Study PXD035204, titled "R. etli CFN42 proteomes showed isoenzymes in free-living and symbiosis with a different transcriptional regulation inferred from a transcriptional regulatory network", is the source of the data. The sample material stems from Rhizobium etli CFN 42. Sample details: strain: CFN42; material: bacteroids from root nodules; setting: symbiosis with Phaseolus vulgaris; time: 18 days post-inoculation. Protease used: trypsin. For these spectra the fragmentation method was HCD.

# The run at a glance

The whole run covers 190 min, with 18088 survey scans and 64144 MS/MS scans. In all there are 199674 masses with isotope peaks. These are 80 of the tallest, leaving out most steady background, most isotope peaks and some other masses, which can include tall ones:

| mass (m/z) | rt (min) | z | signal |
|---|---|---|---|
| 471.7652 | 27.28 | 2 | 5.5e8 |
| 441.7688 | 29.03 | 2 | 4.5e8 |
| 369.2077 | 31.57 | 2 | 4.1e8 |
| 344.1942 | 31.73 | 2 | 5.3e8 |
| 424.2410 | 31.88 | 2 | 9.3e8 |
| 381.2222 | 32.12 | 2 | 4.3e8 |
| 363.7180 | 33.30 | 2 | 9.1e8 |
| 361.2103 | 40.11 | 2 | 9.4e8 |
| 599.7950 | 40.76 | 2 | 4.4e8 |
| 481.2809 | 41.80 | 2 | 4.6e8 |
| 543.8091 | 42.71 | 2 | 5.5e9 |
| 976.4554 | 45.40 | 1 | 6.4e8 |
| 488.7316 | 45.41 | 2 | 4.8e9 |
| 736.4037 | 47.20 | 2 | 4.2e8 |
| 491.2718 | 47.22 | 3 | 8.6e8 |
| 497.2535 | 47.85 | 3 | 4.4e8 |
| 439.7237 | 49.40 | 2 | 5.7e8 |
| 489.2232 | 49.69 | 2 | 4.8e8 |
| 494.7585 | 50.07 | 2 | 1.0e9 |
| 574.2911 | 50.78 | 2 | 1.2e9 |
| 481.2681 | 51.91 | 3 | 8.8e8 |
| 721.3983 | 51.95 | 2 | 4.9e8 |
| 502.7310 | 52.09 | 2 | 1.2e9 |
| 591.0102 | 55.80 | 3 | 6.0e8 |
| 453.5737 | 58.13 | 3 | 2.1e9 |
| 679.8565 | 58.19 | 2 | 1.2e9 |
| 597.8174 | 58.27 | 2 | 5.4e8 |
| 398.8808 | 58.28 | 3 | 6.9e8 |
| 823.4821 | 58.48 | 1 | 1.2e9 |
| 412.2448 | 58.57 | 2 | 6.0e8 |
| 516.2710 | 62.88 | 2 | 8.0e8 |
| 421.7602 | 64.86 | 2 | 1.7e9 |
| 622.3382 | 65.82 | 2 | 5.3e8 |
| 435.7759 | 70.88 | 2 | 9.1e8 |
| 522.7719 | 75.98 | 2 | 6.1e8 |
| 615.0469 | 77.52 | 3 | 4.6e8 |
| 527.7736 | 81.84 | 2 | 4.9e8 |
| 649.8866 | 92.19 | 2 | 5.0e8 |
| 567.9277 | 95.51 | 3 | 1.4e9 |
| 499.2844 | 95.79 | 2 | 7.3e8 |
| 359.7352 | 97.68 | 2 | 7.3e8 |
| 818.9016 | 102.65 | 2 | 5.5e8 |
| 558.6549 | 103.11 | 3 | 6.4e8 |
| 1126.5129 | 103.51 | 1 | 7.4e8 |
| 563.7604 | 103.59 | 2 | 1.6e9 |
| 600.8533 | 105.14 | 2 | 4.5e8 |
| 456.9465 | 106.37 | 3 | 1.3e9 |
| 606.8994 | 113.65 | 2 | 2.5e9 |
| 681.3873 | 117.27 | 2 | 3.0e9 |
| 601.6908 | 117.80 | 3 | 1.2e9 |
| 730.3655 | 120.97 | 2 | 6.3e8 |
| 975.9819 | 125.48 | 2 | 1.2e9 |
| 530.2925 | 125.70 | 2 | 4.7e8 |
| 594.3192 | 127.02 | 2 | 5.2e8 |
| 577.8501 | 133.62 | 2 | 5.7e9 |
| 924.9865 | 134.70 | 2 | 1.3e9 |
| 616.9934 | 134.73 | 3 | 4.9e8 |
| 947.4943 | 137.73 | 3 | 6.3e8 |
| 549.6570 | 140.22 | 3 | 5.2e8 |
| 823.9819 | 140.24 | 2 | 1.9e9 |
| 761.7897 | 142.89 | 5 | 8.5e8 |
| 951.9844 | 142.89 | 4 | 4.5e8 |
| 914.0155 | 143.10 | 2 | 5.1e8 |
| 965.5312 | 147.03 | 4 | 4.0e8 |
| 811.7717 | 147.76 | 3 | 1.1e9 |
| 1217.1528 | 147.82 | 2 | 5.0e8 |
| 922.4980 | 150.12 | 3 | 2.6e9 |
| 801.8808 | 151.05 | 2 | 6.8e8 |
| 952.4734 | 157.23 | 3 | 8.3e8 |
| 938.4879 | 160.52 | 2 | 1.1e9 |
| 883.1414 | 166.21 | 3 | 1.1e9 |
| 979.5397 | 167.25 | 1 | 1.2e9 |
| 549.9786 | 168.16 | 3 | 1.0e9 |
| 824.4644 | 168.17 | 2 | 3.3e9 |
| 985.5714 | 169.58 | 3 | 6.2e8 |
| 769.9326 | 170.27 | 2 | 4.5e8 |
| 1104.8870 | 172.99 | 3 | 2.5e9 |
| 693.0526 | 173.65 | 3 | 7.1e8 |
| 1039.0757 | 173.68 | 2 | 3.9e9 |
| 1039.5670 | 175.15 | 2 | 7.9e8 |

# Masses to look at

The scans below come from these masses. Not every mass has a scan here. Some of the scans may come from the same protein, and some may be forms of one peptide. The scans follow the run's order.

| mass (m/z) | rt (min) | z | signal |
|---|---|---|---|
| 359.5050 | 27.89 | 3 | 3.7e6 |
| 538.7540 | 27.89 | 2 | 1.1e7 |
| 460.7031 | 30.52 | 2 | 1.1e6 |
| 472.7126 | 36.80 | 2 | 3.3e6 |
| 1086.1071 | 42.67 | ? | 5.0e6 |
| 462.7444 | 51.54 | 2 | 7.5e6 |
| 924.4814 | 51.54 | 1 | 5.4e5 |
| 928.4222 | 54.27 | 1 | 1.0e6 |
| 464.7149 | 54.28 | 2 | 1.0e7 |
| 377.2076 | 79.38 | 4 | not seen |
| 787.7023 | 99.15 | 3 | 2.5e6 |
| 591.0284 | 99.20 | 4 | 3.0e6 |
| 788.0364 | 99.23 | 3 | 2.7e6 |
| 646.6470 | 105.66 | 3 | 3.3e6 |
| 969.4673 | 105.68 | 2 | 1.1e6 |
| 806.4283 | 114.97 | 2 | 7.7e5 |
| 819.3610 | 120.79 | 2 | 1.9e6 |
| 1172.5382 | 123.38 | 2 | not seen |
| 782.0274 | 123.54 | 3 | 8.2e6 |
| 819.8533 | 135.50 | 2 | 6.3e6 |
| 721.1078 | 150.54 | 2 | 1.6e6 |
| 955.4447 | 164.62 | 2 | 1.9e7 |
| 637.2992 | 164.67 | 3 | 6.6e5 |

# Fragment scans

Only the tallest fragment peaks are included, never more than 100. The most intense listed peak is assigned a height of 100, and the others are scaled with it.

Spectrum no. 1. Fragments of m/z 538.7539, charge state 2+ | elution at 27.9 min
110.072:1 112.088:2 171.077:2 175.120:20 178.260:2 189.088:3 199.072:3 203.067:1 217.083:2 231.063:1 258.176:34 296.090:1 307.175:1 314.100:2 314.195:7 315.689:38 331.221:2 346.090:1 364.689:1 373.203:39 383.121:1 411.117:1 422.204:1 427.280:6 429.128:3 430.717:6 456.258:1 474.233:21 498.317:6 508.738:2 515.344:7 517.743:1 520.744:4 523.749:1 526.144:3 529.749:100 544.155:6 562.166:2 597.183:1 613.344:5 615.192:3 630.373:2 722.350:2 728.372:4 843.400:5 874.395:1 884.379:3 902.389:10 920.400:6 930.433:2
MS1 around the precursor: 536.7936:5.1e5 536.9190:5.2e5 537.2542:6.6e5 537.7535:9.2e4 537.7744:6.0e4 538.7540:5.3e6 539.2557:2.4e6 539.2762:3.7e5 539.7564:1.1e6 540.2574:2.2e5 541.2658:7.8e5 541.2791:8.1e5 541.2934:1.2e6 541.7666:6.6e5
Fragment assignments:
175.120 y_1
331.221 y_2
515.344 y_4
258.176 y_4^2
630.373 y_5
315.689 y_5^2
373.203 y_6^2
430.717 y_7^2
474.233 y_8^2
217.083 b_2
562.166 b_5
902.389 b_8
314.195 y_2-NH3
427.280 y_3-NH3
498.317 y_4-NH3
613.344 y_5-NH3
307.175 y_5-NH3^2
728.372 y_6-NH3
364.689 y_6-NH3^2
843.400 y_7-NH3
422.204 y_7-NH3^2
930.433 y_8-NH3
199.072 b_2-H2O
314.100 b_3-H2O
429.128 b_4-H2O
544.155 b_5-H2O
615.192 b_6-H2O
884.379 b_8-H2O
189.088 a_2
874.395 a_8
529.749 precursor-H2O^2
203.067 int(SD)
231.063 int(DD)
346.090 int(DDD)
456.258 int(DAIR)
112.088 imm R-NH3
Match: ESDDDAIRR
Conf.: 99%
Protein: Ornithine cyclodeaminase protein (ocdch1, Q2KE45)

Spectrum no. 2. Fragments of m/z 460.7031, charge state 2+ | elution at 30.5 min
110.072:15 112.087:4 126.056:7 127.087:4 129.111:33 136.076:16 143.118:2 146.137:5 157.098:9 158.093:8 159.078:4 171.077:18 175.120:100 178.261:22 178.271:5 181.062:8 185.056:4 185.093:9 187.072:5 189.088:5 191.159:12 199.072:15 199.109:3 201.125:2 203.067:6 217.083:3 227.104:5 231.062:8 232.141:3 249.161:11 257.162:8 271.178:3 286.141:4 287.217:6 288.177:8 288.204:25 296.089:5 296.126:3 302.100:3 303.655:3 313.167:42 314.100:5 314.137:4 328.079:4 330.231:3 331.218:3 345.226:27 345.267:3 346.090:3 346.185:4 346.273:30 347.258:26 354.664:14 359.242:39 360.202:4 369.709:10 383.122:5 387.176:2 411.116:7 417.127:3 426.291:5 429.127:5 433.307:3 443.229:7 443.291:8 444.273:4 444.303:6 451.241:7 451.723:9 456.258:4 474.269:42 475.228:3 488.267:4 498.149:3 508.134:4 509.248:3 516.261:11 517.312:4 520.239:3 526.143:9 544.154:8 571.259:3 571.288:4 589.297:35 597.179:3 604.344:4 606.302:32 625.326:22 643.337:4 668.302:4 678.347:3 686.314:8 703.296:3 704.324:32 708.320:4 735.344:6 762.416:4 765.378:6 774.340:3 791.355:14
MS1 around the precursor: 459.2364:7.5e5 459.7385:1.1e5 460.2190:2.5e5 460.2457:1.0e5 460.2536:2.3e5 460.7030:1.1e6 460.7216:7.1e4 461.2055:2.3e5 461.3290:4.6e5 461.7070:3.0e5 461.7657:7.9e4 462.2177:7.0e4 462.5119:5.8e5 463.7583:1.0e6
Relative to scan 1, this peptide measures about 156.10 Da lighter. The peaks in common include that scan's b_2 and y_1. Moved by the same mass: scan 1's y_4 to 359.242 (y_3 here), y_5 to 474.269 (y_4 here).
Fragment assignments:
175.120 y_1
288.204 y_2
359.242 y_3
474.269 y_4
589.297 y_5
704.324 y_6
791.355 y_7
217.083 b_2
158.093 y_1-NH3
271.178 y_2-NH3
456.258 y_4-H2O
571.288 y_5-H2O
686.314 y_6-H2O
387.176 y_7-H2O^2
199.072 b_2-H2O
314.100 b_3-H2O
429.127 b_4-H2O
544.154 b_5-H2O
189.088 a_2
302.100 int(DDA)
346.090 int(DDD)
417.127 int(DDDA)
112.087 imm R-NH3
Match: ESDDDAIR
Conf.: 99%
Protein: Ornithine cyclodeaminase protein (ocdch1, Q2KE45)

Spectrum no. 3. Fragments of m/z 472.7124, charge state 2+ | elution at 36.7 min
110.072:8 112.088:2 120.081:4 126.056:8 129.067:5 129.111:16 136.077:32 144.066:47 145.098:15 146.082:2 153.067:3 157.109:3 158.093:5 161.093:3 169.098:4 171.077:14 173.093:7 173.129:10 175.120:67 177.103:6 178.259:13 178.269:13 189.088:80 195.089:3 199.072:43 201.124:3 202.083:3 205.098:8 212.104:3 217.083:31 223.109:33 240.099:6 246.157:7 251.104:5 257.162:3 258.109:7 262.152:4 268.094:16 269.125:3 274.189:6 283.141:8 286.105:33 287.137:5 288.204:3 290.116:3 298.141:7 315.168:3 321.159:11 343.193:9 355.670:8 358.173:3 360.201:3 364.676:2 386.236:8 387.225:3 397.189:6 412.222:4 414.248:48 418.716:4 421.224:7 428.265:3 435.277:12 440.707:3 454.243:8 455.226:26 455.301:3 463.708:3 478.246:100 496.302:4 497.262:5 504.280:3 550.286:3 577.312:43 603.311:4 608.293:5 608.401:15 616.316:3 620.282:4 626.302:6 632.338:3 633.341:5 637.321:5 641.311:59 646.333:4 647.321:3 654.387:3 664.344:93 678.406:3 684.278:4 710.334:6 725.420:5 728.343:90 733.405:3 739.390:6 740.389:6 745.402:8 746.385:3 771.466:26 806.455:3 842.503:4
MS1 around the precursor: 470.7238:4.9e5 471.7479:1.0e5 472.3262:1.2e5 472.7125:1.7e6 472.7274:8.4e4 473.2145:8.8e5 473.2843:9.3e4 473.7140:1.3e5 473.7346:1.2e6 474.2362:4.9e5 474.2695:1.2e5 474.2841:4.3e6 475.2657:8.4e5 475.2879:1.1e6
Fragment assignments:
175.120 y_1
274.189 y_2
421.224 y_3
478.246 y_4
641.311 y_5
321.159 y_5^2
728.343 y_6
364.676 y_6^2
217.083 b_2
157.109 y_1-H2O
158.093 y_1-NH3
257.162 y_2-NH3
414.248 y_4-CH4SO
577.312 y_5-CH4SO
664.344 y_6-CH4SO
710.334 y_6-H2O
355.670 y_6-H2O^2
199.072 b_2-H2O
286.105 b_3-H2O
189.088 a_2
463.708 precursor-H2O^2
223.109 int(SY-CO)
251.104 int(SY)
112.088 imm R-NH3
136.077 imm Y
Match: DTSYGM[Oxidation]VR
Conf.: 99%
Protein: Peptide methionine sulfoxide reductase MsrB (msrB, Q2KAT4)

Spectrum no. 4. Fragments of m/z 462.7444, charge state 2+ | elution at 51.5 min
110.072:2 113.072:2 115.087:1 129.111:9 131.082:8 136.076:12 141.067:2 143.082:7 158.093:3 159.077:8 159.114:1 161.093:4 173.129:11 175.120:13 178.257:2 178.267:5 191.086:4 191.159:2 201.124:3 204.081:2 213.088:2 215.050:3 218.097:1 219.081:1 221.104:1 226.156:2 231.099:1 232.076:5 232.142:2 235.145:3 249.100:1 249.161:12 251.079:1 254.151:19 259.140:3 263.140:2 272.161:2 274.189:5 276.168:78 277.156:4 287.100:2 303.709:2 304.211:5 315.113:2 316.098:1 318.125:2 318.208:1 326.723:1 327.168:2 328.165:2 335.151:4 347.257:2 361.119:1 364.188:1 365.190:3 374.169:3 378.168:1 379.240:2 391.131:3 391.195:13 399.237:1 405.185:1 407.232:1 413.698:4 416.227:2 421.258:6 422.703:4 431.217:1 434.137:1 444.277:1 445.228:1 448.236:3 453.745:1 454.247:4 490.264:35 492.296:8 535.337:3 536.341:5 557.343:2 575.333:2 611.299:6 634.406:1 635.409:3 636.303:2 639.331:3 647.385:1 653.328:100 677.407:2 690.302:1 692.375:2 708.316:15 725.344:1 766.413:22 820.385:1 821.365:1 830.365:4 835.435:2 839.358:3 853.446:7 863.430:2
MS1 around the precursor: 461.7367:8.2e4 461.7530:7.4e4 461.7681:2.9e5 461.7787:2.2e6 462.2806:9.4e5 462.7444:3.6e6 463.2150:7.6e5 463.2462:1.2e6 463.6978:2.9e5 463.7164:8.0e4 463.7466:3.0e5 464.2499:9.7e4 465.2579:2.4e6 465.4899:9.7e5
Fragment assignments:
175.120 y_1
276.168 y_2
391.195 y_3
490.264 y_4
653.328 y_5
327.168 y_5^2
766.413 y_6
853.446 y_7
159.077 b_2
272.161 b_3
158.093 y_1-NH3
259.140 y_2-NH3
374.169 y_3-NH3
636.303 y_5-NH3
835.435 y_7-H2O
141.067 b_2-H2O
254.151 b_3-H2O
131.082 a_2
453.745 precursor-H2O^2
173.129 int(SI-CO)
201.124 int(SI)
235.145 int(YV-CO)
249.161 int(IY-CO)
263.140 int(YV)
277.156 int(IY)
364.188 int(SIY)
378.168 int(YVD)
136.076 imm Y
Match: ASIYVDTR
Conf.: 99%
Protein: Ornithine cyclodeaminase protein (ocdch1, Q2KE45)
Apparently also in the isolation window: DGNM[Oxidation]AFVR [z=2] - y_2 274.189, b_3 287.100, y_3 421.258, b_4 434.137, y_4 492.296, y_5 639.331

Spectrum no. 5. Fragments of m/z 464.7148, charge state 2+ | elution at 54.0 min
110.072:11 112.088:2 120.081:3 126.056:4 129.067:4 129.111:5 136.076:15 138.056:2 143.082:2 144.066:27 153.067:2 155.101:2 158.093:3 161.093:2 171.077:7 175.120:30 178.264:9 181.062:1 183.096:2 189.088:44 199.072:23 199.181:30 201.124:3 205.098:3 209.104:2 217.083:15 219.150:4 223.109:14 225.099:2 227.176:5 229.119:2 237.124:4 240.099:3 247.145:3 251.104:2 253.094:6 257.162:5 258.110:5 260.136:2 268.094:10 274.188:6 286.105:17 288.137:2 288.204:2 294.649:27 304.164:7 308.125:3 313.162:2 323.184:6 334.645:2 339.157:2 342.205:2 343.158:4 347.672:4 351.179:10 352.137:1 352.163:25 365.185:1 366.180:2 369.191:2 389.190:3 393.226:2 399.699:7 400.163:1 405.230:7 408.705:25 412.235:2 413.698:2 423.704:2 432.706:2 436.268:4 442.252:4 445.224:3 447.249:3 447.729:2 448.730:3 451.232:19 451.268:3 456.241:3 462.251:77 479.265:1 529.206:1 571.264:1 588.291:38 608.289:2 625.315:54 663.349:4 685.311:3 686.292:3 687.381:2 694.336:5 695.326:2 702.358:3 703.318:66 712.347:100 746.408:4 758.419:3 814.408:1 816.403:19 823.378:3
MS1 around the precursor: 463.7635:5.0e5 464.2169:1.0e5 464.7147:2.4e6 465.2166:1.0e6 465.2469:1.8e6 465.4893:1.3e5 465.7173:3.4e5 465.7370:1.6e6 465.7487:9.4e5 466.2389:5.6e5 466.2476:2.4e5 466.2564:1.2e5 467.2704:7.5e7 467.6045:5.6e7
Against scan 3, this peptide measures about 16.00 Da lighter. Shared peaks include scan 3's b_2, y_1 and y_2. Shifted by that mass, divided by the ion's charge: scan 3's y_3 to 405.230, y_4 to 462.251, y_5 to 625.315, y_5^2 to 313.162, y_6 to 712.347.
Fragment assignments:
175.120 y_1
274.188 y_2
405.230 y_3
462.251 y_4
625.315 y_5
313.162 y_5^2
712.347 y_6
217.083 b_2
158.093 y_1-NH3
257.162 y_2-NH3
445.224 y_4-NH3
608.289 y_5-NH3
694.336 y_6-H2O
695.326 y_6-NH3
347.672 y_6-H2O^2
199.072 b_2-H2O
286.105 b_3-H2O
189.088 a_2
223.109 int(SY-CO)
251.104 int(SY)
288.137 int(GMV)
308.125 int(SYG)
352.137 int(YGM)
112.088 imm R-NH3
136.076 imm Y
Match: DTSYGMVR
Conf.: 99%
Protein: Peptide methionine sulfoxide reductase MsrB (msrB, Q2KAT4)
Apparently also in the isolation window: LLDHFER [z=2] - b_2 227.176, y_2 304.164, b_3 342.205, y_3 451.232, b_4 479.265, y_4 588.291, y_5 703.318, y_6 816.403

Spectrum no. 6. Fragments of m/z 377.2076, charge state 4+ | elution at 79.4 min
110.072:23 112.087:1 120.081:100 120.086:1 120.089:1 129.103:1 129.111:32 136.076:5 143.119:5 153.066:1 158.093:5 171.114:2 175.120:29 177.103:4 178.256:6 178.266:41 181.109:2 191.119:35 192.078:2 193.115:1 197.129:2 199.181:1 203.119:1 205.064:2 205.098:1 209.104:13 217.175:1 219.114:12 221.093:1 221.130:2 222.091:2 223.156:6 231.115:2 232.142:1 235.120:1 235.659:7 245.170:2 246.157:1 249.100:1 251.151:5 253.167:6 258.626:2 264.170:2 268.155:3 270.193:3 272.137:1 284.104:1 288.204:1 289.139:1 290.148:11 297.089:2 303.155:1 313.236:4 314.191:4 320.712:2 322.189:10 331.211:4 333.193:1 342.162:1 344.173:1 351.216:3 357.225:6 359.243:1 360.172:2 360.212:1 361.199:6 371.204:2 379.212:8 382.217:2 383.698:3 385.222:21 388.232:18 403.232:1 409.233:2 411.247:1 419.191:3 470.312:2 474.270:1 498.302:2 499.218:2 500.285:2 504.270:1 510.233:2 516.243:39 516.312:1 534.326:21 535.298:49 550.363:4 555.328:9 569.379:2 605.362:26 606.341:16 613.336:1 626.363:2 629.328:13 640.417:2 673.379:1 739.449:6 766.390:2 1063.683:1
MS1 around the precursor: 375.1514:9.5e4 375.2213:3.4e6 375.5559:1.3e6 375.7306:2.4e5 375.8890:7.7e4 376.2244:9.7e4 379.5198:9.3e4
Fragment assignments: none
Match: unassigned
Several fragments fit a peptide of similar m/z: LRDLGLAHIPEDR [z=4] - y_1 175.120, b_2 270.193, y_2 290.148, b_3 385.222, y_3 419.191, b_4 498.302, y_4 516.243, b_5 555.328, y_5 629.328, b_7 739.449

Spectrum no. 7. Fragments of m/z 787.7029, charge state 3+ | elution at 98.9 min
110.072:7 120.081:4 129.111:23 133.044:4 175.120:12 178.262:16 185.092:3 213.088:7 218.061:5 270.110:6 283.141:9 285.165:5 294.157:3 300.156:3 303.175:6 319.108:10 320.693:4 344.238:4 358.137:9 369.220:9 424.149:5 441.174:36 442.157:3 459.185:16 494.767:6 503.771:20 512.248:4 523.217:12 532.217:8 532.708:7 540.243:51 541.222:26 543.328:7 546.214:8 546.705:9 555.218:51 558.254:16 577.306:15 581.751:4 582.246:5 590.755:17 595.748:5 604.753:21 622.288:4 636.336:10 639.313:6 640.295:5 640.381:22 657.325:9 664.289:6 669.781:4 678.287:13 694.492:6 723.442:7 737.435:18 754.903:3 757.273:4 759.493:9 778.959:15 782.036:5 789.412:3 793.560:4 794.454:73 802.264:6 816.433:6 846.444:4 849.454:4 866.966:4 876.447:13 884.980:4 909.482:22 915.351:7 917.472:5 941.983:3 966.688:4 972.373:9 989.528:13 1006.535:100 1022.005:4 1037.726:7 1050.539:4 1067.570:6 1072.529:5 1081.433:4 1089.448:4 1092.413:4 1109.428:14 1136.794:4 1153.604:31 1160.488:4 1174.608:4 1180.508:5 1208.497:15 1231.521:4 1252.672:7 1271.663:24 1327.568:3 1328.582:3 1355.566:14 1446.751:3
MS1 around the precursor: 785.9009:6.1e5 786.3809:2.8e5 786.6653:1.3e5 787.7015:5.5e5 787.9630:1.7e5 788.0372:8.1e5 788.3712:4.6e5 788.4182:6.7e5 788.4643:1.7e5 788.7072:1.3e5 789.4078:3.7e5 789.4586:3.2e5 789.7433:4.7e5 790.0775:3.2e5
Fragment assignments:
175.120 y_1
543.328 y_5
640.381 y_6
320.693 y_6^2
737.435 y_7
369.220 y_7^2
794.454 y_8
909.482 y_9
1006.535 y_10
503.771 y_10^2
1153.604 y_11
577.306 y_11^2
1252.672 y_12
1446.751 y_14
941.983 y_18^2
1022.005 y_19^2
1072.529 y_20^2
218.061 b_2
319.108 b_3
802.264 b_7
915.351 b_8
972.373 b_9
1109.428 b_10
555.218 b_10^2
1208.497 b_11
604.753 b_11^2
1355.566 b_12
678.287 b_12^2
494.767 y_10-H2O^2
546.214 b_10-H2O^2
595.748 b_11-H2O^2
133.044 a_1
1081.433 a_10
1180.508 a_11
1327.568 a_12
185.092 int(PD-CO)
213.088 int(PD)
270.110 int(PDG)
294.157 int(GHV)
110.072 imm H
120.081 imm F
1328.582 a_12 13C
Match: C[Carbamidomethyl]GTC[Carbamidomethyl]DAHLGHVFPDGPPPTGLR
Conf.: 99%
Protein: Peptide methionine sulfoxide reductase MsrB (msrB, Q2KAT4)

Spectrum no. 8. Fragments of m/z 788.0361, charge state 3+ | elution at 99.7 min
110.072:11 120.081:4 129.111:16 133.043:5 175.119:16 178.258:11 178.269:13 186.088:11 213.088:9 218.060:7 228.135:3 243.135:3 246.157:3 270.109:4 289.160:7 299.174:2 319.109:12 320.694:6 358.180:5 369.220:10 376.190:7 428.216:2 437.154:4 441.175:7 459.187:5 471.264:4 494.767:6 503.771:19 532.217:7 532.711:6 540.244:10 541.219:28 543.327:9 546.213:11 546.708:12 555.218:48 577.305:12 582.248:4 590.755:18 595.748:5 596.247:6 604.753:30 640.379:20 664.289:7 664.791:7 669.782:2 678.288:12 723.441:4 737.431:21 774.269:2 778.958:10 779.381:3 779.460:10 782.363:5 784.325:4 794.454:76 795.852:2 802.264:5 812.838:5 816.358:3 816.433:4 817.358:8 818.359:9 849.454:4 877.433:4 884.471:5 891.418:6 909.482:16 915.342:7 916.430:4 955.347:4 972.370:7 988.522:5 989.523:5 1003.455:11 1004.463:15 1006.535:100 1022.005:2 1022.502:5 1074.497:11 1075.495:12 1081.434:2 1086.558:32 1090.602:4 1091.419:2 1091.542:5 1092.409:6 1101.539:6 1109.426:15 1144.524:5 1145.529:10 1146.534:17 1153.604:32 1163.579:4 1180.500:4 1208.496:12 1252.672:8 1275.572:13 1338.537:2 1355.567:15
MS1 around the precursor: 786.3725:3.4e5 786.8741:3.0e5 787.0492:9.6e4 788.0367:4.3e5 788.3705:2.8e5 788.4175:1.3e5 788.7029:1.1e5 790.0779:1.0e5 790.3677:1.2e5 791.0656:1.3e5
Fragment assignments:
175.119 y_1
543.327 y_5
640.379 y_6
320.694 y_6^2
737.431 y_7
369.220 y_7^2
794.454 y_8
909.482 y_9
1006.535 y_10
503.771 y_10^2
1153.604 y_11
577.305 y_11^2
1252.672 y_12
884.471 y_17^2
1022.005 y_19^2
218.060 b_2
319.109 b_3
802.264 b_7
915.342 b_8
972.370 b_9
1109.426 b_10
555.218 b_10^2
1208.496 b_11
604.753 b_11^2
1355.567 b_12
678.288 b_12^2
784.325 b_14^2
812.838 b_15^2
988.522 y_10-H2O
494.767 y_10-H2O^2
1091.419 b_10-H2O
546.213 b_10-H2O^2
595.748 b_11-H2O^2
133.043 a_1
774.269 a_7
1081.434 a_10
1180.500 a_11
213.088 int(PD)
270.109 int(PDG)
110.072 imm H
120.081 imm F
596.247 b_11-H2O^2 13C
989.523 y_10-H2O 13C
1022.502 y_19^2 13C
Match: C[Carbamidomethyl]GTC[Carbamidomethyl]DAHLGHVFPDGPPPTGLR selected as M+1
Conf.: 99%
Protein: Peptide methionine sulfoxide reductase MsrB (msrB, Q2KAT4)

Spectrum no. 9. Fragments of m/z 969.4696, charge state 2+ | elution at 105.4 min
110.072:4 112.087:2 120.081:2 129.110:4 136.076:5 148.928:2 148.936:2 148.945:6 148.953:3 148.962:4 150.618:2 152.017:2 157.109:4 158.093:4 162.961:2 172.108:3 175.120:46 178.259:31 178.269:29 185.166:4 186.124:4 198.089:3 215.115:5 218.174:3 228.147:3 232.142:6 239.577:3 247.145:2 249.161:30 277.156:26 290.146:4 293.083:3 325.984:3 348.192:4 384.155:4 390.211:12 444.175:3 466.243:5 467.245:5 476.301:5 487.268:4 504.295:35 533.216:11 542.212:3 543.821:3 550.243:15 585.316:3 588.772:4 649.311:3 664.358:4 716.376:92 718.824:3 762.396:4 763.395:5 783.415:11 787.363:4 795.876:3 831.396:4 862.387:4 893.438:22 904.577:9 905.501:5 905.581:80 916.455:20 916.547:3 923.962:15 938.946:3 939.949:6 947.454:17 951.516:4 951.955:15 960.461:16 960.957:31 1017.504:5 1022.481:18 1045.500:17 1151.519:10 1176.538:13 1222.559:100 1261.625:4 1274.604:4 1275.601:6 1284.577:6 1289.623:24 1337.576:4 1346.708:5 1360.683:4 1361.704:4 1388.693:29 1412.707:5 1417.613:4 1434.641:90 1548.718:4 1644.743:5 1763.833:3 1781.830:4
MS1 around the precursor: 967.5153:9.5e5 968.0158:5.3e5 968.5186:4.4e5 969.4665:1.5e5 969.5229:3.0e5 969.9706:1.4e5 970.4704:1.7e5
Fragment assignments:
175.120 y_1
232.142 y_2
390.211 y_4
550.243 y_5
649.311 y_6
762.396 y_7
893.438 y_8
1022.481 y_9
1151.519 y_10
1222.559 y_11
1337.576 y_12
1434.641 y_13
795.876 y_14^2
831.396 y_15^2
277.156 b_2
348.192 b_3
504.295 b_4
716.376 b_6
916.455 b_8
1045.500 b_9
1176.538 b_10
588.772 b_10^2
1289.623 b_11
1388.693 b_12
1548.718 b_13
157.109 y_1-H2O
158.093 y_1-NH3
215.115 y_2-NH3
533.216 y_5-NH3
1417.613 y_13-NH3
787.363 y_14-NH3^2
1644.743 y_15-NH3
487.268 b_4-NH3
249.161 a_2
476.301 a_4
1017.504 a_9
1261.625 a_11
960.461 precursor-H2O^2
960.957 precursor-NH3^2
228.147 int(AR)
542.212 int(PDAEE)
112.087 imm R-NH3
136.076 imm Y
Match: YLARPDAEEMLVC[Carbamidomethyl]GTGR
Conf.: 99%
Protein: Ornithine cyclodeaminase protein (ocdch1, Q2KE45)

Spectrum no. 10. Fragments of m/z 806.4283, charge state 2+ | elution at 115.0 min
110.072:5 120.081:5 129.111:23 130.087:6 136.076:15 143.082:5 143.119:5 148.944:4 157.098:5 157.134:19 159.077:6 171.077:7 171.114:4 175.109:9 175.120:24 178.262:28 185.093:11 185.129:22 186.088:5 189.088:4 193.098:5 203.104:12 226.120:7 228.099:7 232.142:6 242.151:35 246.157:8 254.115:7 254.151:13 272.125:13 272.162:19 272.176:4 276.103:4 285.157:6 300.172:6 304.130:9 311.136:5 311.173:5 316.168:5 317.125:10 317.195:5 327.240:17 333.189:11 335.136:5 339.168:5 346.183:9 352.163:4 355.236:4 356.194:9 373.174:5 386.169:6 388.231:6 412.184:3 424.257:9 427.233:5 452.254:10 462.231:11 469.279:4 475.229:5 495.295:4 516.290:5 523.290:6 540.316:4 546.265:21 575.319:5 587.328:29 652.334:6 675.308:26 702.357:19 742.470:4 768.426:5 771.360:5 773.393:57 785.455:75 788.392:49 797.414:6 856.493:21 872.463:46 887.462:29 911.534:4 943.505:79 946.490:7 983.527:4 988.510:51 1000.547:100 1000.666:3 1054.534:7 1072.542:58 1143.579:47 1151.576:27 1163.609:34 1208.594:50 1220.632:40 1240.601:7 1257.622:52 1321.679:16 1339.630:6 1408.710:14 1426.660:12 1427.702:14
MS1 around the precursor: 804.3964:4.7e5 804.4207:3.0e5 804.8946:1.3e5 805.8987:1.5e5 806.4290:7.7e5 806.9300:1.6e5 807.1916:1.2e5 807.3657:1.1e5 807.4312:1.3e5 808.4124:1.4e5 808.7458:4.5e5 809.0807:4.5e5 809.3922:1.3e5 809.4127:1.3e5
Fragment assignments:
175.120 y_1
246.157 y_2
317.195 y_3
388.231 y_4
516.290 y_5
587.328 y_6
702.357 y_7
773.393 y_8
872.463 y_9
943.505 y_10
1072.542 y_11
1143.579 y_12
1257.622 y_13
185.129 b_2
242.151 b_3
355.236 b_4
469.279 b_5
540.316 b_6
1054.534 y_11-H2O
1240.601 y_13-NH3
452.254 b_5-NH3
523.290 b_6-NH3
652.334 b_7-NH3
157.134 a_2
327.240 a_4
254.115 int(AEA-H2O)
272.125 int(AEA)
285.157 int(GLN)
356.194 int(GLNA)
386.169 int(NAEA)
Match: ALGLNAEAVADAQAAAR
Conf.: 99%
Protein: Ornithine cyclodeaminase protein (ocdch1, Q2KE45)
Apparently also in the isolation window: LASMGYTVLEAENGR [z=2] - y_2 232.142, b_3 272.162, y_3 346.183, y_4 475.229, y_5 546.265, y_6 675.308, y_7 788.392, y_8 887.462, y_9 988.510, y_10 1151.576, y_11 1208.594, y_12 1339.630, y_13 1426.660

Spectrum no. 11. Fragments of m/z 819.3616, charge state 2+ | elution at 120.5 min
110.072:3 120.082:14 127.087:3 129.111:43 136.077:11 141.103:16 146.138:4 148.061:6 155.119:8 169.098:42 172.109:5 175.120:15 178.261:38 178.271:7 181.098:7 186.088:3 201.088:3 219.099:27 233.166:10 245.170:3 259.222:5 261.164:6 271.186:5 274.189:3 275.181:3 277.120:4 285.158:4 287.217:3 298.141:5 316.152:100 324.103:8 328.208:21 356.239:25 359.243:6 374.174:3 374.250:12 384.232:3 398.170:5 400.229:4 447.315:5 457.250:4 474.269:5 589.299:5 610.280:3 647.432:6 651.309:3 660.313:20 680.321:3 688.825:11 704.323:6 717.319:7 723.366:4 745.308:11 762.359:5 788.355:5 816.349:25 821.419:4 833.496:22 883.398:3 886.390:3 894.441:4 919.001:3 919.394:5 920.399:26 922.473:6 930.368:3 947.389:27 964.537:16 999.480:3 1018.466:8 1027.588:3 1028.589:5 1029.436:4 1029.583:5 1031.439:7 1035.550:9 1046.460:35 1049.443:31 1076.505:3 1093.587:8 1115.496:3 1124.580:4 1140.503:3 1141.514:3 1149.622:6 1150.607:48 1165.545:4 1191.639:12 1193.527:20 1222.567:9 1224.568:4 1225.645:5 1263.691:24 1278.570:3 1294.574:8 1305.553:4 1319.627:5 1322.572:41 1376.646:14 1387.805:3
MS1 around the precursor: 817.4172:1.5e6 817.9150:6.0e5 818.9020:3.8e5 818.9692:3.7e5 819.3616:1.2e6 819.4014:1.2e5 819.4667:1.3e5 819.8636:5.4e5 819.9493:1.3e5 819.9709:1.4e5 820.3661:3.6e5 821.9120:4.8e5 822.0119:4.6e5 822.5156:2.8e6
Fragment assignments:
148.061 y_1
219.099 y_2
316.152 y_3
324.103 b_2
745.308 b_6
816.349 b_7
947.389 b_8
1046.460 b_9
1193.527 b_10
1322.572 b_11
201.088 y_2-H2O
298.141 y_3-H2O
930.368 b_8-NH3
1029.436 b_9-NH3
1305.553 b_11-NH3
717.319 a_6
788.355 a_7
919.394 a_8
1018.466 a_9
1294.574 a_11
285.158 int(ING)
374.174 int(FEP)
110.072 imm H
120.082 imm F
136.077 imm Y
Match: YC[Carbamidomethyl]INGHAMVFEPAE
Conf.: 99%
Protein: Peptide methionine sulfoxide reductase MsrB (msrB, Q2KAT4)

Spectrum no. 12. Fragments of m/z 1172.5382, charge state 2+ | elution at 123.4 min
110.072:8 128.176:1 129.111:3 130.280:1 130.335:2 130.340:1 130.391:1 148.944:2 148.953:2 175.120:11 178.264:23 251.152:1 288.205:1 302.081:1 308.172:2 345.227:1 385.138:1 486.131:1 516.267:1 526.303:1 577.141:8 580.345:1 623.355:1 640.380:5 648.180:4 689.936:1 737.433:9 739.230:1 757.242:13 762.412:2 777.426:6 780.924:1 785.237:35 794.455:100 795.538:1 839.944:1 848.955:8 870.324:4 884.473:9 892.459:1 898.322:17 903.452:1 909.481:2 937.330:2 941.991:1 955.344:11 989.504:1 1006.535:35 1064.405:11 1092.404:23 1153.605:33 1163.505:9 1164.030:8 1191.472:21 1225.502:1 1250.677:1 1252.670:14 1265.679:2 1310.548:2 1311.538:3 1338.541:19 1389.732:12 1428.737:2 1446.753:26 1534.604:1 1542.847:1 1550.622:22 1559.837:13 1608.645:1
Relative to scan 7, this peptide measures about 17.03 Da lighter. Shared peaks include that scan's y_7, y_8, y_9, y_10, y_11, y_12, y_14 and y_18^2. Moved by the same mass: scan 7's b_3 to 302.081, b_7 to 785.237, b_8 to 898.322, b_9 to 955.344, b_10 to 1092.404.
Fragment assignments:
175.120 y_1
288.205 y_2
345.227 y_3
640.380 y_6
737.433 y_7
794.455 y_8
909.481 y_9
1006.535 y_10
1153.605 y_11
1252.670 y_12
1389.732 y_13
1446.753 y_14
1559.837 y_15
848.955 y_16^2
884.473 y_17^2
941.991 y_18^2
302.081 b_3
577.141 b_5
648.180 b_6
785.237 b_7
898.322 b_8
955.344 b_9
1092.404 b_10
1191.472 b_11
1338.541 b_12
1550.622 b_14
526.303 y_5-NH3
623.355 y_6-NH3
777.426 y_8-NH3
892.459 y_9-NH3
989.504 y_10-NH3
1428.737 y_14-H2O
839.944 y_16-H2O^2
937.330 b_9-H2O
757.242 a_7
870.324 a_8
1064.405 a_10
1310.548 a_12
1164.030 precursor-NH3^2
251.152 int(HL)
308.172 int(HLG)
110.072 imm H
Match: C[Pyro-carbamidomethyl]GTC[Carbamidomethyl]DAHLGHVFPDGPPPTGLR
Conf.: 70%
Protein: Peptide methionine sulfoxide reductase MsrB (msrB, Q2KAT4), if the peptide is right

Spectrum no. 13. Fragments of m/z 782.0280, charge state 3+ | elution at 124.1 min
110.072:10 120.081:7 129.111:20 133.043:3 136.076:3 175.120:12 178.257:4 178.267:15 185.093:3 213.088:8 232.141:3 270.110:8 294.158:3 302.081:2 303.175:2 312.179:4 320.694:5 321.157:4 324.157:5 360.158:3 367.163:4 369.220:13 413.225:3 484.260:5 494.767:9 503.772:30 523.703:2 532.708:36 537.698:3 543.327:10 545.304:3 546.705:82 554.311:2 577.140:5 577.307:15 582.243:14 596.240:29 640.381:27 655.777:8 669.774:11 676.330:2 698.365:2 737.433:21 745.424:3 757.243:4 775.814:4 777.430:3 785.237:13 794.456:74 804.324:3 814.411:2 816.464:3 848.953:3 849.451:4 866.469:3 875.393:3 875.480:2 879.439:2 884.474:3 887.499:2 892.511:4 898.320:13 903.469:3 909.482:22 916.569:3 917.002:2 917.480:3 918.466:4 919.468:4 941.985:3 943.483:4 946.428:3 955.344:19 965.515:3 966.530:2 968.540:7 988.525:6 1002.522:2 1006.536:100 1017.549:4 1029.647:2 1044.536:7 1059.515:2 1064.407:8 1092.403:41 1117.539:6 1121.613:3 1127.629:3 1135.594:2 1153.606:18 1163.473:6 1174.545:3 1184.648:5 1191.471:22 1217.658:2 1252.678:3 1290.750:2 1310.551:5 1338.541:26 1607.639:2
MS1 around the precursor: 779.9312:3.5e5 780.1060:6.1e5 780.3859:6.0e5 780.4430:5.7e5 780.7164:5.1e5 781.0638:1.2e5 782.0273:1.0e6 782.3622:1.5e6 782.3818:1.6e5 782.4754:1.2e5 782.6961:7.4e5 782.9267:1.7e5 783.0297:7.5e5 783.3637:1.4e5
Relative to scan 7, this peptide measures about 17.02 Da lighter. The peaks in common include that scan's y_8, y_9, y_10, y_10^2, y_11, y_11^2, y_12 and y_18^2. Shifted by that mass: that scan's b_3 to 302.081, b_7 to 785.237, b_8 to 898.320, b_9 to 955.344, b_10 to 1092.403.
Fragment assignments:
175.120 y_1
543.327 y_5
640.381 y_6
320.694 y_6^2
737.433 y_7
369.220 y_7^2
794.456 y_8
909.482 y_9
1006.536 y_10
503.772 y_10^2
1153.606 y_11
577.307 y_11^2
1252.678 y_12
848.953 y_16^2
884.474 y_17^2
941.985 y_18^2
302.081 b_3
577.140 b_5
785.237 b_7
898.320 b_8
955.344 b_9
1092.403 b_10
546.705 b_10^2
1191.471 b_11
596.240 b_11^2
1338.541 b_12
669.774 b_12^2
775.814 b_14^2
1607.639 b_15
804.324 b_15^2
312.179 y_6-NH3^2
777.430 y_8-NH3
988.525 y_10-H2O
494.767 y_10-H2O^2
1135.594 y_11-H2O
537.698 b_10-H2O^2
757.243 a_7
1064.407 a_10
1163.473 a_11
1310.551 a_12
185.093 int(PD-CO)
213.088 int(PD)
270.110 int(PDG)
294.158 int(GHV)
360.158 int(FPD)
367.163 int(PDGP)
110.072 imm H
120.081 imm F
133.043 imm C(cam)
849.451 y_16^2 13C
Match: C[Pyro-carbamidomethyl]GTC[Carbamidomethyl]DAHLGHVFPDGPPPTGLR
Conf.: 70%
Protein: Peptide methionine sulfoxide reductase MsrB (msrB, Q2KAT4), if the peptide is right

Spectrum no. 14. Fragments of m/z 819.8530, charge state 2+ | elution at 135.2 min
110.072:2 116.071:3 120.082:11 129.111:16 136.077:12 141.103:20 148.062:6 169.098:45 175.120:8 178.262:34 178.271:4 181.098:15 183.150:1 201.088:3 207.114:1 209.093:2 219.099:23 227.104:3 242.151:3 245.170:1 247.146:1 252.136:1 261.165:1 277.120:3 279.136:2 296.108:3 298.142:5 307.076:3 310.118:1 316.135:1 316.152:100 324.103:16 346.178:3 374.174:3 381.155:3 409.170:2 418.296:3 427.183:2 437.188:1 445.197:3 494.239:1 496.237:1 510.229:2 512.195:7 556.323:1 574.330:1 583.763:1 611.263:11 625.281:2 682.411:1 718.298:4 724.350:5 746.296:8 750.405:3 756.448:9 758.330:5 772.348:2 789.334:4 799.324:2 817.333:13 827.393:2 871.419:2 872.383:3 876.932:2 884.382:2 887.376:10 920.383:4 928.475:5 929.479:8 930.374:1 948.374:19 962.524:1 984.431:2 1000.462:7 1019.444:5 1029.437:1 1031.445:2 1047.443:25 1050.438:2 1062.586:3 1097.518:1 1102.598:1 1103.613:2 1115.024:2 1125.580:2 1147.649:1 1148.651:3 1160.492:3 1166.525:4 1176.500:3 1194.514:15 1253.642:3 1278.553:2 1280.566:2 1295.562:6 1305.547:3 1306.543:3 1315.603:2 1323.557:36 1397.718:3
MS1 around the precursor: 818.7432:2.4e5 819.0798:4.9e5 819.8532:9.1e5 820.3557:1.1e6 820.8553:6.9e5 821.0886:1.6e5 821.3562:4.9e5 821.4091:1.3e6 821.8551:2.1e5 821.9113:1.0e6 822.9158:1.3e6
Against scan 11, this peptide measures about 0.98 Da heavier. Shared peaks include that scan's b_2, y_1, y_2 and y_3. Moved by the same mass: that scan's b_6 to 746.296, b_7 to 817.333, b_8 to 948.374, b_9 to 1047.443, b_10 to 1194.514.
Fragment assignments:
148.062 y_1
219.099 y_2
316.152 y_3
445.197 y_4
1315.603 y_12
324.103 b_2
437.188 b_3
746.296 b_6
817.333 b_7
409.170 b_7^2
948.374 b_8
1047.443 b_9
1194.514 b_10
1323.557 b_11
201.088 y_2-H2O
298.142 y_3-H2O
427.183 y_4-H2O
799.324 b_7-H2O
1029.437 b_9-H2O
1176.500 b_10-H2O
1305.547 b_11-H2O
296.108 a_2
718.298 a_6
789.334 a_7
920.383 a_8
1019.444 a_9
1166.525 a_10
1295.562 a_11
141.103 int(PA-CO)
169.098 int(PA)
209.093 int(EP-H2O)
227.104 int(EP)
247.146 int(VF)
277.120 int(FE)
310.118 int(N[Deamidated]GH)
374.174 int(FEP)
381.155 int(N[Deamidated]GHA)
110.072 imm H
120.082 imm F
136.077 imm Y
1306.543 b_11-H2O 13C
Match: YC[Carbamidomethyl]IN[Deamidated]GHAMVFEPAE
Conf.: 90%
Protein: Peptide methionine sulfoxide reductase MsrB (msrB, Q2KAT4)

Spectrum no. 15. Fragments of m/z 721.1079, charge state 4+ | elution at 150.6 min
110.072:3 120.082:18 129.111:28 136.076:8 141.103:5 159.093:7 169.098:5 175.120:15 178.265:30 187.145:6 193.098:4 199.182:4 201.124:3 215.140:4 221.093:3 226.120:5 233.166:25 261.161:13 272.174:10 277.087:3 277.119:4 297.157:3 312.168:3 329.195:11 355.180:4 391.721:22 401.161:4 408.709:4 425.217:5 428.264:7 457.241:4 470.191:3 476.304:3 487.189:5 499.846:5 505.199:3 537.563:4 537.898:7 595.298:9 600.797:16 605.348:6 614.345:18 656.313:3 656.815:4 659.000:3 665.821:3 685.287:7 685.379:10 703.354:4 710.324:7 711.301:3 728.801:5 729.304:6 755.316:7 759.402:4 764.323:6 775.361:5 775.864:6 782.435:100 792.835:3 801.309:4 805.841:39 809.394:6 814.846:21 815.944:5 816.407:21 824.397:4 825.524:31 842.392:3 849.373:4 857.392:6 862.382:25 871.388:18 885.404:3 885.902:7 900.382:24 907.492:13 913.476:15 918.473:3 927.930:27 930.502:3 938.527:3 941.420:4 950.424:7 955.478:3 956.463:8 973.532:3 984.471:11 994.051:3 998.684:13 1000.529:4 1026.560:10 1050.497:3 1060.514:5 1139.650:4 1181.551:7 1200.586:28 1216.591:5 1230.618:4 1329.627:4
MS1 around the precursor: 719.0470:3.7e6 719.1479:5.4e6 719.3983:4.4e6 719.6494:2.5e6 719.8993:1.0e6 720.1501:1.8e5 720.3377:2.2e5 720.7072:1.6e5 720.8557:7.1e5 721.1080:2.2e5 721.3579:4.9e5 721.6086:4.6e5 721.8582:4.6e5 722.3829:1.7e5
Fragment assignments:
175.120 y_1
329.195 y_3
428.264 y_4
614.345 y_5
685.379 y_6
782.435 y_7
391.721 y_7^2
913.476 y_8
457.241 y_8^2
1026.560 y_9
1139.650 y_10
801.309 b_6
401.161 b_6^2
900.382 b_7
685.287 b_11^2
728.801 b_12^2
764.323 b_13^2
814.846 b_14^2
871.388 b_15^2
927.930 b_16^2
984.471 b_17^2
312.168 y_3-NH3
755.316 b_13-H2O^2
805.841 b_14-H2O^2
862.382 b_15-H2O^2
141.103 int(PA-CO)
169.098 int(PA)
187.145 int(TL-CO)
215.140 int(TL)
355.180 int(PAW)
470.191 int(PNEE)
110.072 imm H
159.093 imm W
729.304 b_12^2 13C
Match: HHHEMEVPNEESATLLLMPAWVPGR selected as M+1
Conf.: 99%
Protein: Ornithine cyclodeaminase protein (ocdch1, Q2KE45)

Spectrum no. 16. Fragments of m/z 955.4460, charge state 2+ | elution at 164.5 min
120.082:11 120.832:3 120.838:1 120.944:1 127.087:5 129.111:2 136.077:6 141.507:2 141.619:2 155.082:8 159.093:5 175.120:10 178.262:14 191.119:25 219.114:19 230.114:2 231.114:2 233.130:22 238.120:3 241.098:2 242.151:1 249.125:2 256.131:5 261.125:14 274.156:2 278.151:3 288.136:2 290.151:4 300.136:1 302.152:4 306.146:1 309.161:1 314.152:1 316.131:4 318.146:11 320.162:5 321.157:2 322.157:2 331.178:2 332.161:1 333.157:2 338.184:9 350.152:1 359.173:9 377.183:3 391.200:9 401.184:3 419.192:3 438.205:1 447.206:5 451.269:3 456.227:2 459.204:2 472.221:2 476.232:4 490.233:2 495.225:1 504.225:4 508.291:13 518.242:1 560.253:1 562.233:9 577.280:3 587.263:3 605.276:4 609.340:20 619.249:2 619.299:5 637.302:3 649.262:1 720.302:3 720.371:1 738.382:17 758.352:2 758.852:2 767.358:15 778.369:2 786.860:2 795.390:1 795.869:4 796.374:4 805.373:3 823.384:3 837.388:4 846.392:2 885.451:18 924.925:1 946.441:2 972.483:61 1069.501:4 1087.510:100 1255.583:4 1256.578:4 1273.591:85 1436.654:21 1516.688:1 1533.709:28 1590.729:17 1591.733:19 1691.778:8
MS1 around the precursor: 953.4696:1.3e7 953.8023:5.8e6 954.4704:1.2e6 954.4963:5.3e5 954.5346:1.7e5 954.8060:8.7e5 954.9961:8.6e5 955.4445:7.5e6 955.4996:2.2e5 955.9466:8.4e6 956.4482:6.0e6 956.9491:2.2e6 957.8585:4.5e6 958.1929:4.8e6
Fragment assignments:
175.120 y_1
338.184 y_2
451.269 y_3
508.291 y_4
609.340 y_5
738.382 y_6
885.451 y_7
972.483 y_8
1087.510 y_9
1273.591 y_10
1436.654 y_11
1533.709 y_12
767.358 y_12^2
1590.729 y_13
795.869 y_13^2
1691.778 y_14
846.392 y_14^2
219.114 b_2
320.162 b_3
377.183 b_4
637.302 b_6
823.384 b_7
321.157 y_2-NH3
720.371 y_6-H2O
1069.501 y_9-H2O
1255.583 y_10-H2O
1516.688 y_12-NH3
758.352 y_12-H2O^2
786.860 y_13-H2O^2
837.388 y_14-H2O^2
302.152 b_3-H2O
359.173 b_4-H2O
456.227 b_5-H2O
805.373 b_7-H2O
191.119 a_2
795.390 a_7
946.441 precursor-H2O^2
127.087 int(GP-CO)
155.082 int(GP)
231.114 int(FT-H2O)
233.130 int(PY-CO)
238.120 int(TGP-H2O)
249.125 int(FT)
256.131 int(TGP)
261.125 int(PY)
288.136 int(FTG-H2O)
306.146 int(FTG)
318.146 int(GPY)
322.157 int(YW-CO)
350.152 int(YW)
419.192 int(TGPY)
447.206 int(PYW)
504.225 int(GPYW)
562.233 int(PYWD)
649.262 int(PYWDS)
120.082 imm F
136.077 imm Y
159.093 imm W
758.852 y_12-H2O^2 13C
796.374 y_13^2 13C
1256.578 y_10-H2O 13C
1591.733 y_13 13C
Match: AFTGPYWDSFETGLYR
Conf.: 99%
Protein: Peptide methionine sulfoxide reductase MsrB (msrB, Q2KAT4)

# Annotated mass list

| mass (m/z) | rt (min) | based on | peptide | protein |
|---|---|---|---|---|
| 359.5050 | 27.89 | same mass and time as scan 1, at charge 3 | ESDDDAIRR | ocdch1 |
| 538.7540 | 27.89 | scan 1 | ESDDDAIRR | ocdch1 |
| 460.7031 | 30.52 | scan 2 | ESDDDAIR | ocdch1 |
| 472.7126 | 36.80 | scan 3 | DTSYGM[Oxidation]VR | msrB |
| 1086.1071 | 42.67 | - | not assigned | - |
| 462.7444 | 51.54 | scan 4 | ASIYVDTR | ocdch1 |
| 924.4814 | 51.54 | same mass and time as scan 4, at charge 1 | ASIYVDTR | ocdch1 |
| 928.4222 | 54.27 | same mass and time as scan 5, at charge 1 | DTSYGMVR | msrB |
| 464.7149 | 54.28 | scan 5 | DTSYGMVR | msrB |
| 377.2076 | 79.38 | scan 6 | not assigned | - |
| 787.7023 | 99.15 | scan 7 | C[Carbamidomethyl]GTC[Carbamidomethyl]DAHLGHVFPDGPPPTGLR | msrB |
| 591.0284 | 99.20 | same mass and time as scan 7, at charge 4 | C[Carbamidomethyl]GTC[Carbamidomethyl]DAHLGHVFPDGPPPTGLR | msrB |
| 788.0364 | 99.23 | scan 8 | C[Carbamidomethyl]GTC[Carbamidomethyl]DAHLGHVFPDGPPPTGLR selected as M+1 | msrB |
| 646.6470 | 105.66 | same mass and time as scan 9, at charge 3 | YLARPDAEEMLVC[Carbamidomethyl]GTGR | ocdch1 |
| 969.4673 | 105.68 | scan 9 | YLARPDAEEMLVC[Carbamidomethyl]GTGR | ocdch1 |
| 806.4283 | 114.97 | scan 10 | ALGLNAEAVADAQAAAR | ocdch1 |
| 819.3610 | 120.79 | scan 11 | YC[Carbamidomethyl]INGHAMVFEPAE | msrB |
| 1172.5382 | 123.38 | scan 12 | C[Pyro-carbamidomethyl]GTC[Carbamidomethyl]DAHLGHVFPDGPPPTGLR (uncertain) | msrB, if the peptide is right |
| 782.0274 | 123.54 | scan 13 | C[Pyro-carbamidomethyl]GTC[Carbamidomethyl]DAHLGHVFPDGPPPTGLR (uncertain) | msrB, if the peptide is right |
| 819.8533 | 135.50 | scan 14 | YC[Carbamidomethyl]IN[Deamidated]GHAMVFEPAE | msrB |
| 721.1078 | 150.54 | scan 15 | HHHEMEVPNEESATLLLMPAWVPGR selected as M+1 | ocdch1 |
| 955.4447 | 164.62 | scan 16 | AFTGPYWDSFETGLYR | msrB |
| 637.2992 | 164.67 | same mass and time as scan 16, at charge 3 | AFTGPYWDSFETGLYR | msrB |

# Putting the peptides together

- Scans 1, 2, 4, 9, 10 and 15: 6 peptides of Ornithine cyclodeaminase protein (ocdch1, Q2KE45). These scans cover residues 36-60, 119-135, 172-188 and 227-243 of its 315 residues.
- Scans 3, 5, 7, 8, 11, 14 and 16: 4 peptides of Peptide methionine sulfoxide reductase MsrB (msrB, Q2KAT4). These scans cover residues 37-52, 90-97 and 102-137 of its 137 residues. Scans 12 and 13 may belong here too.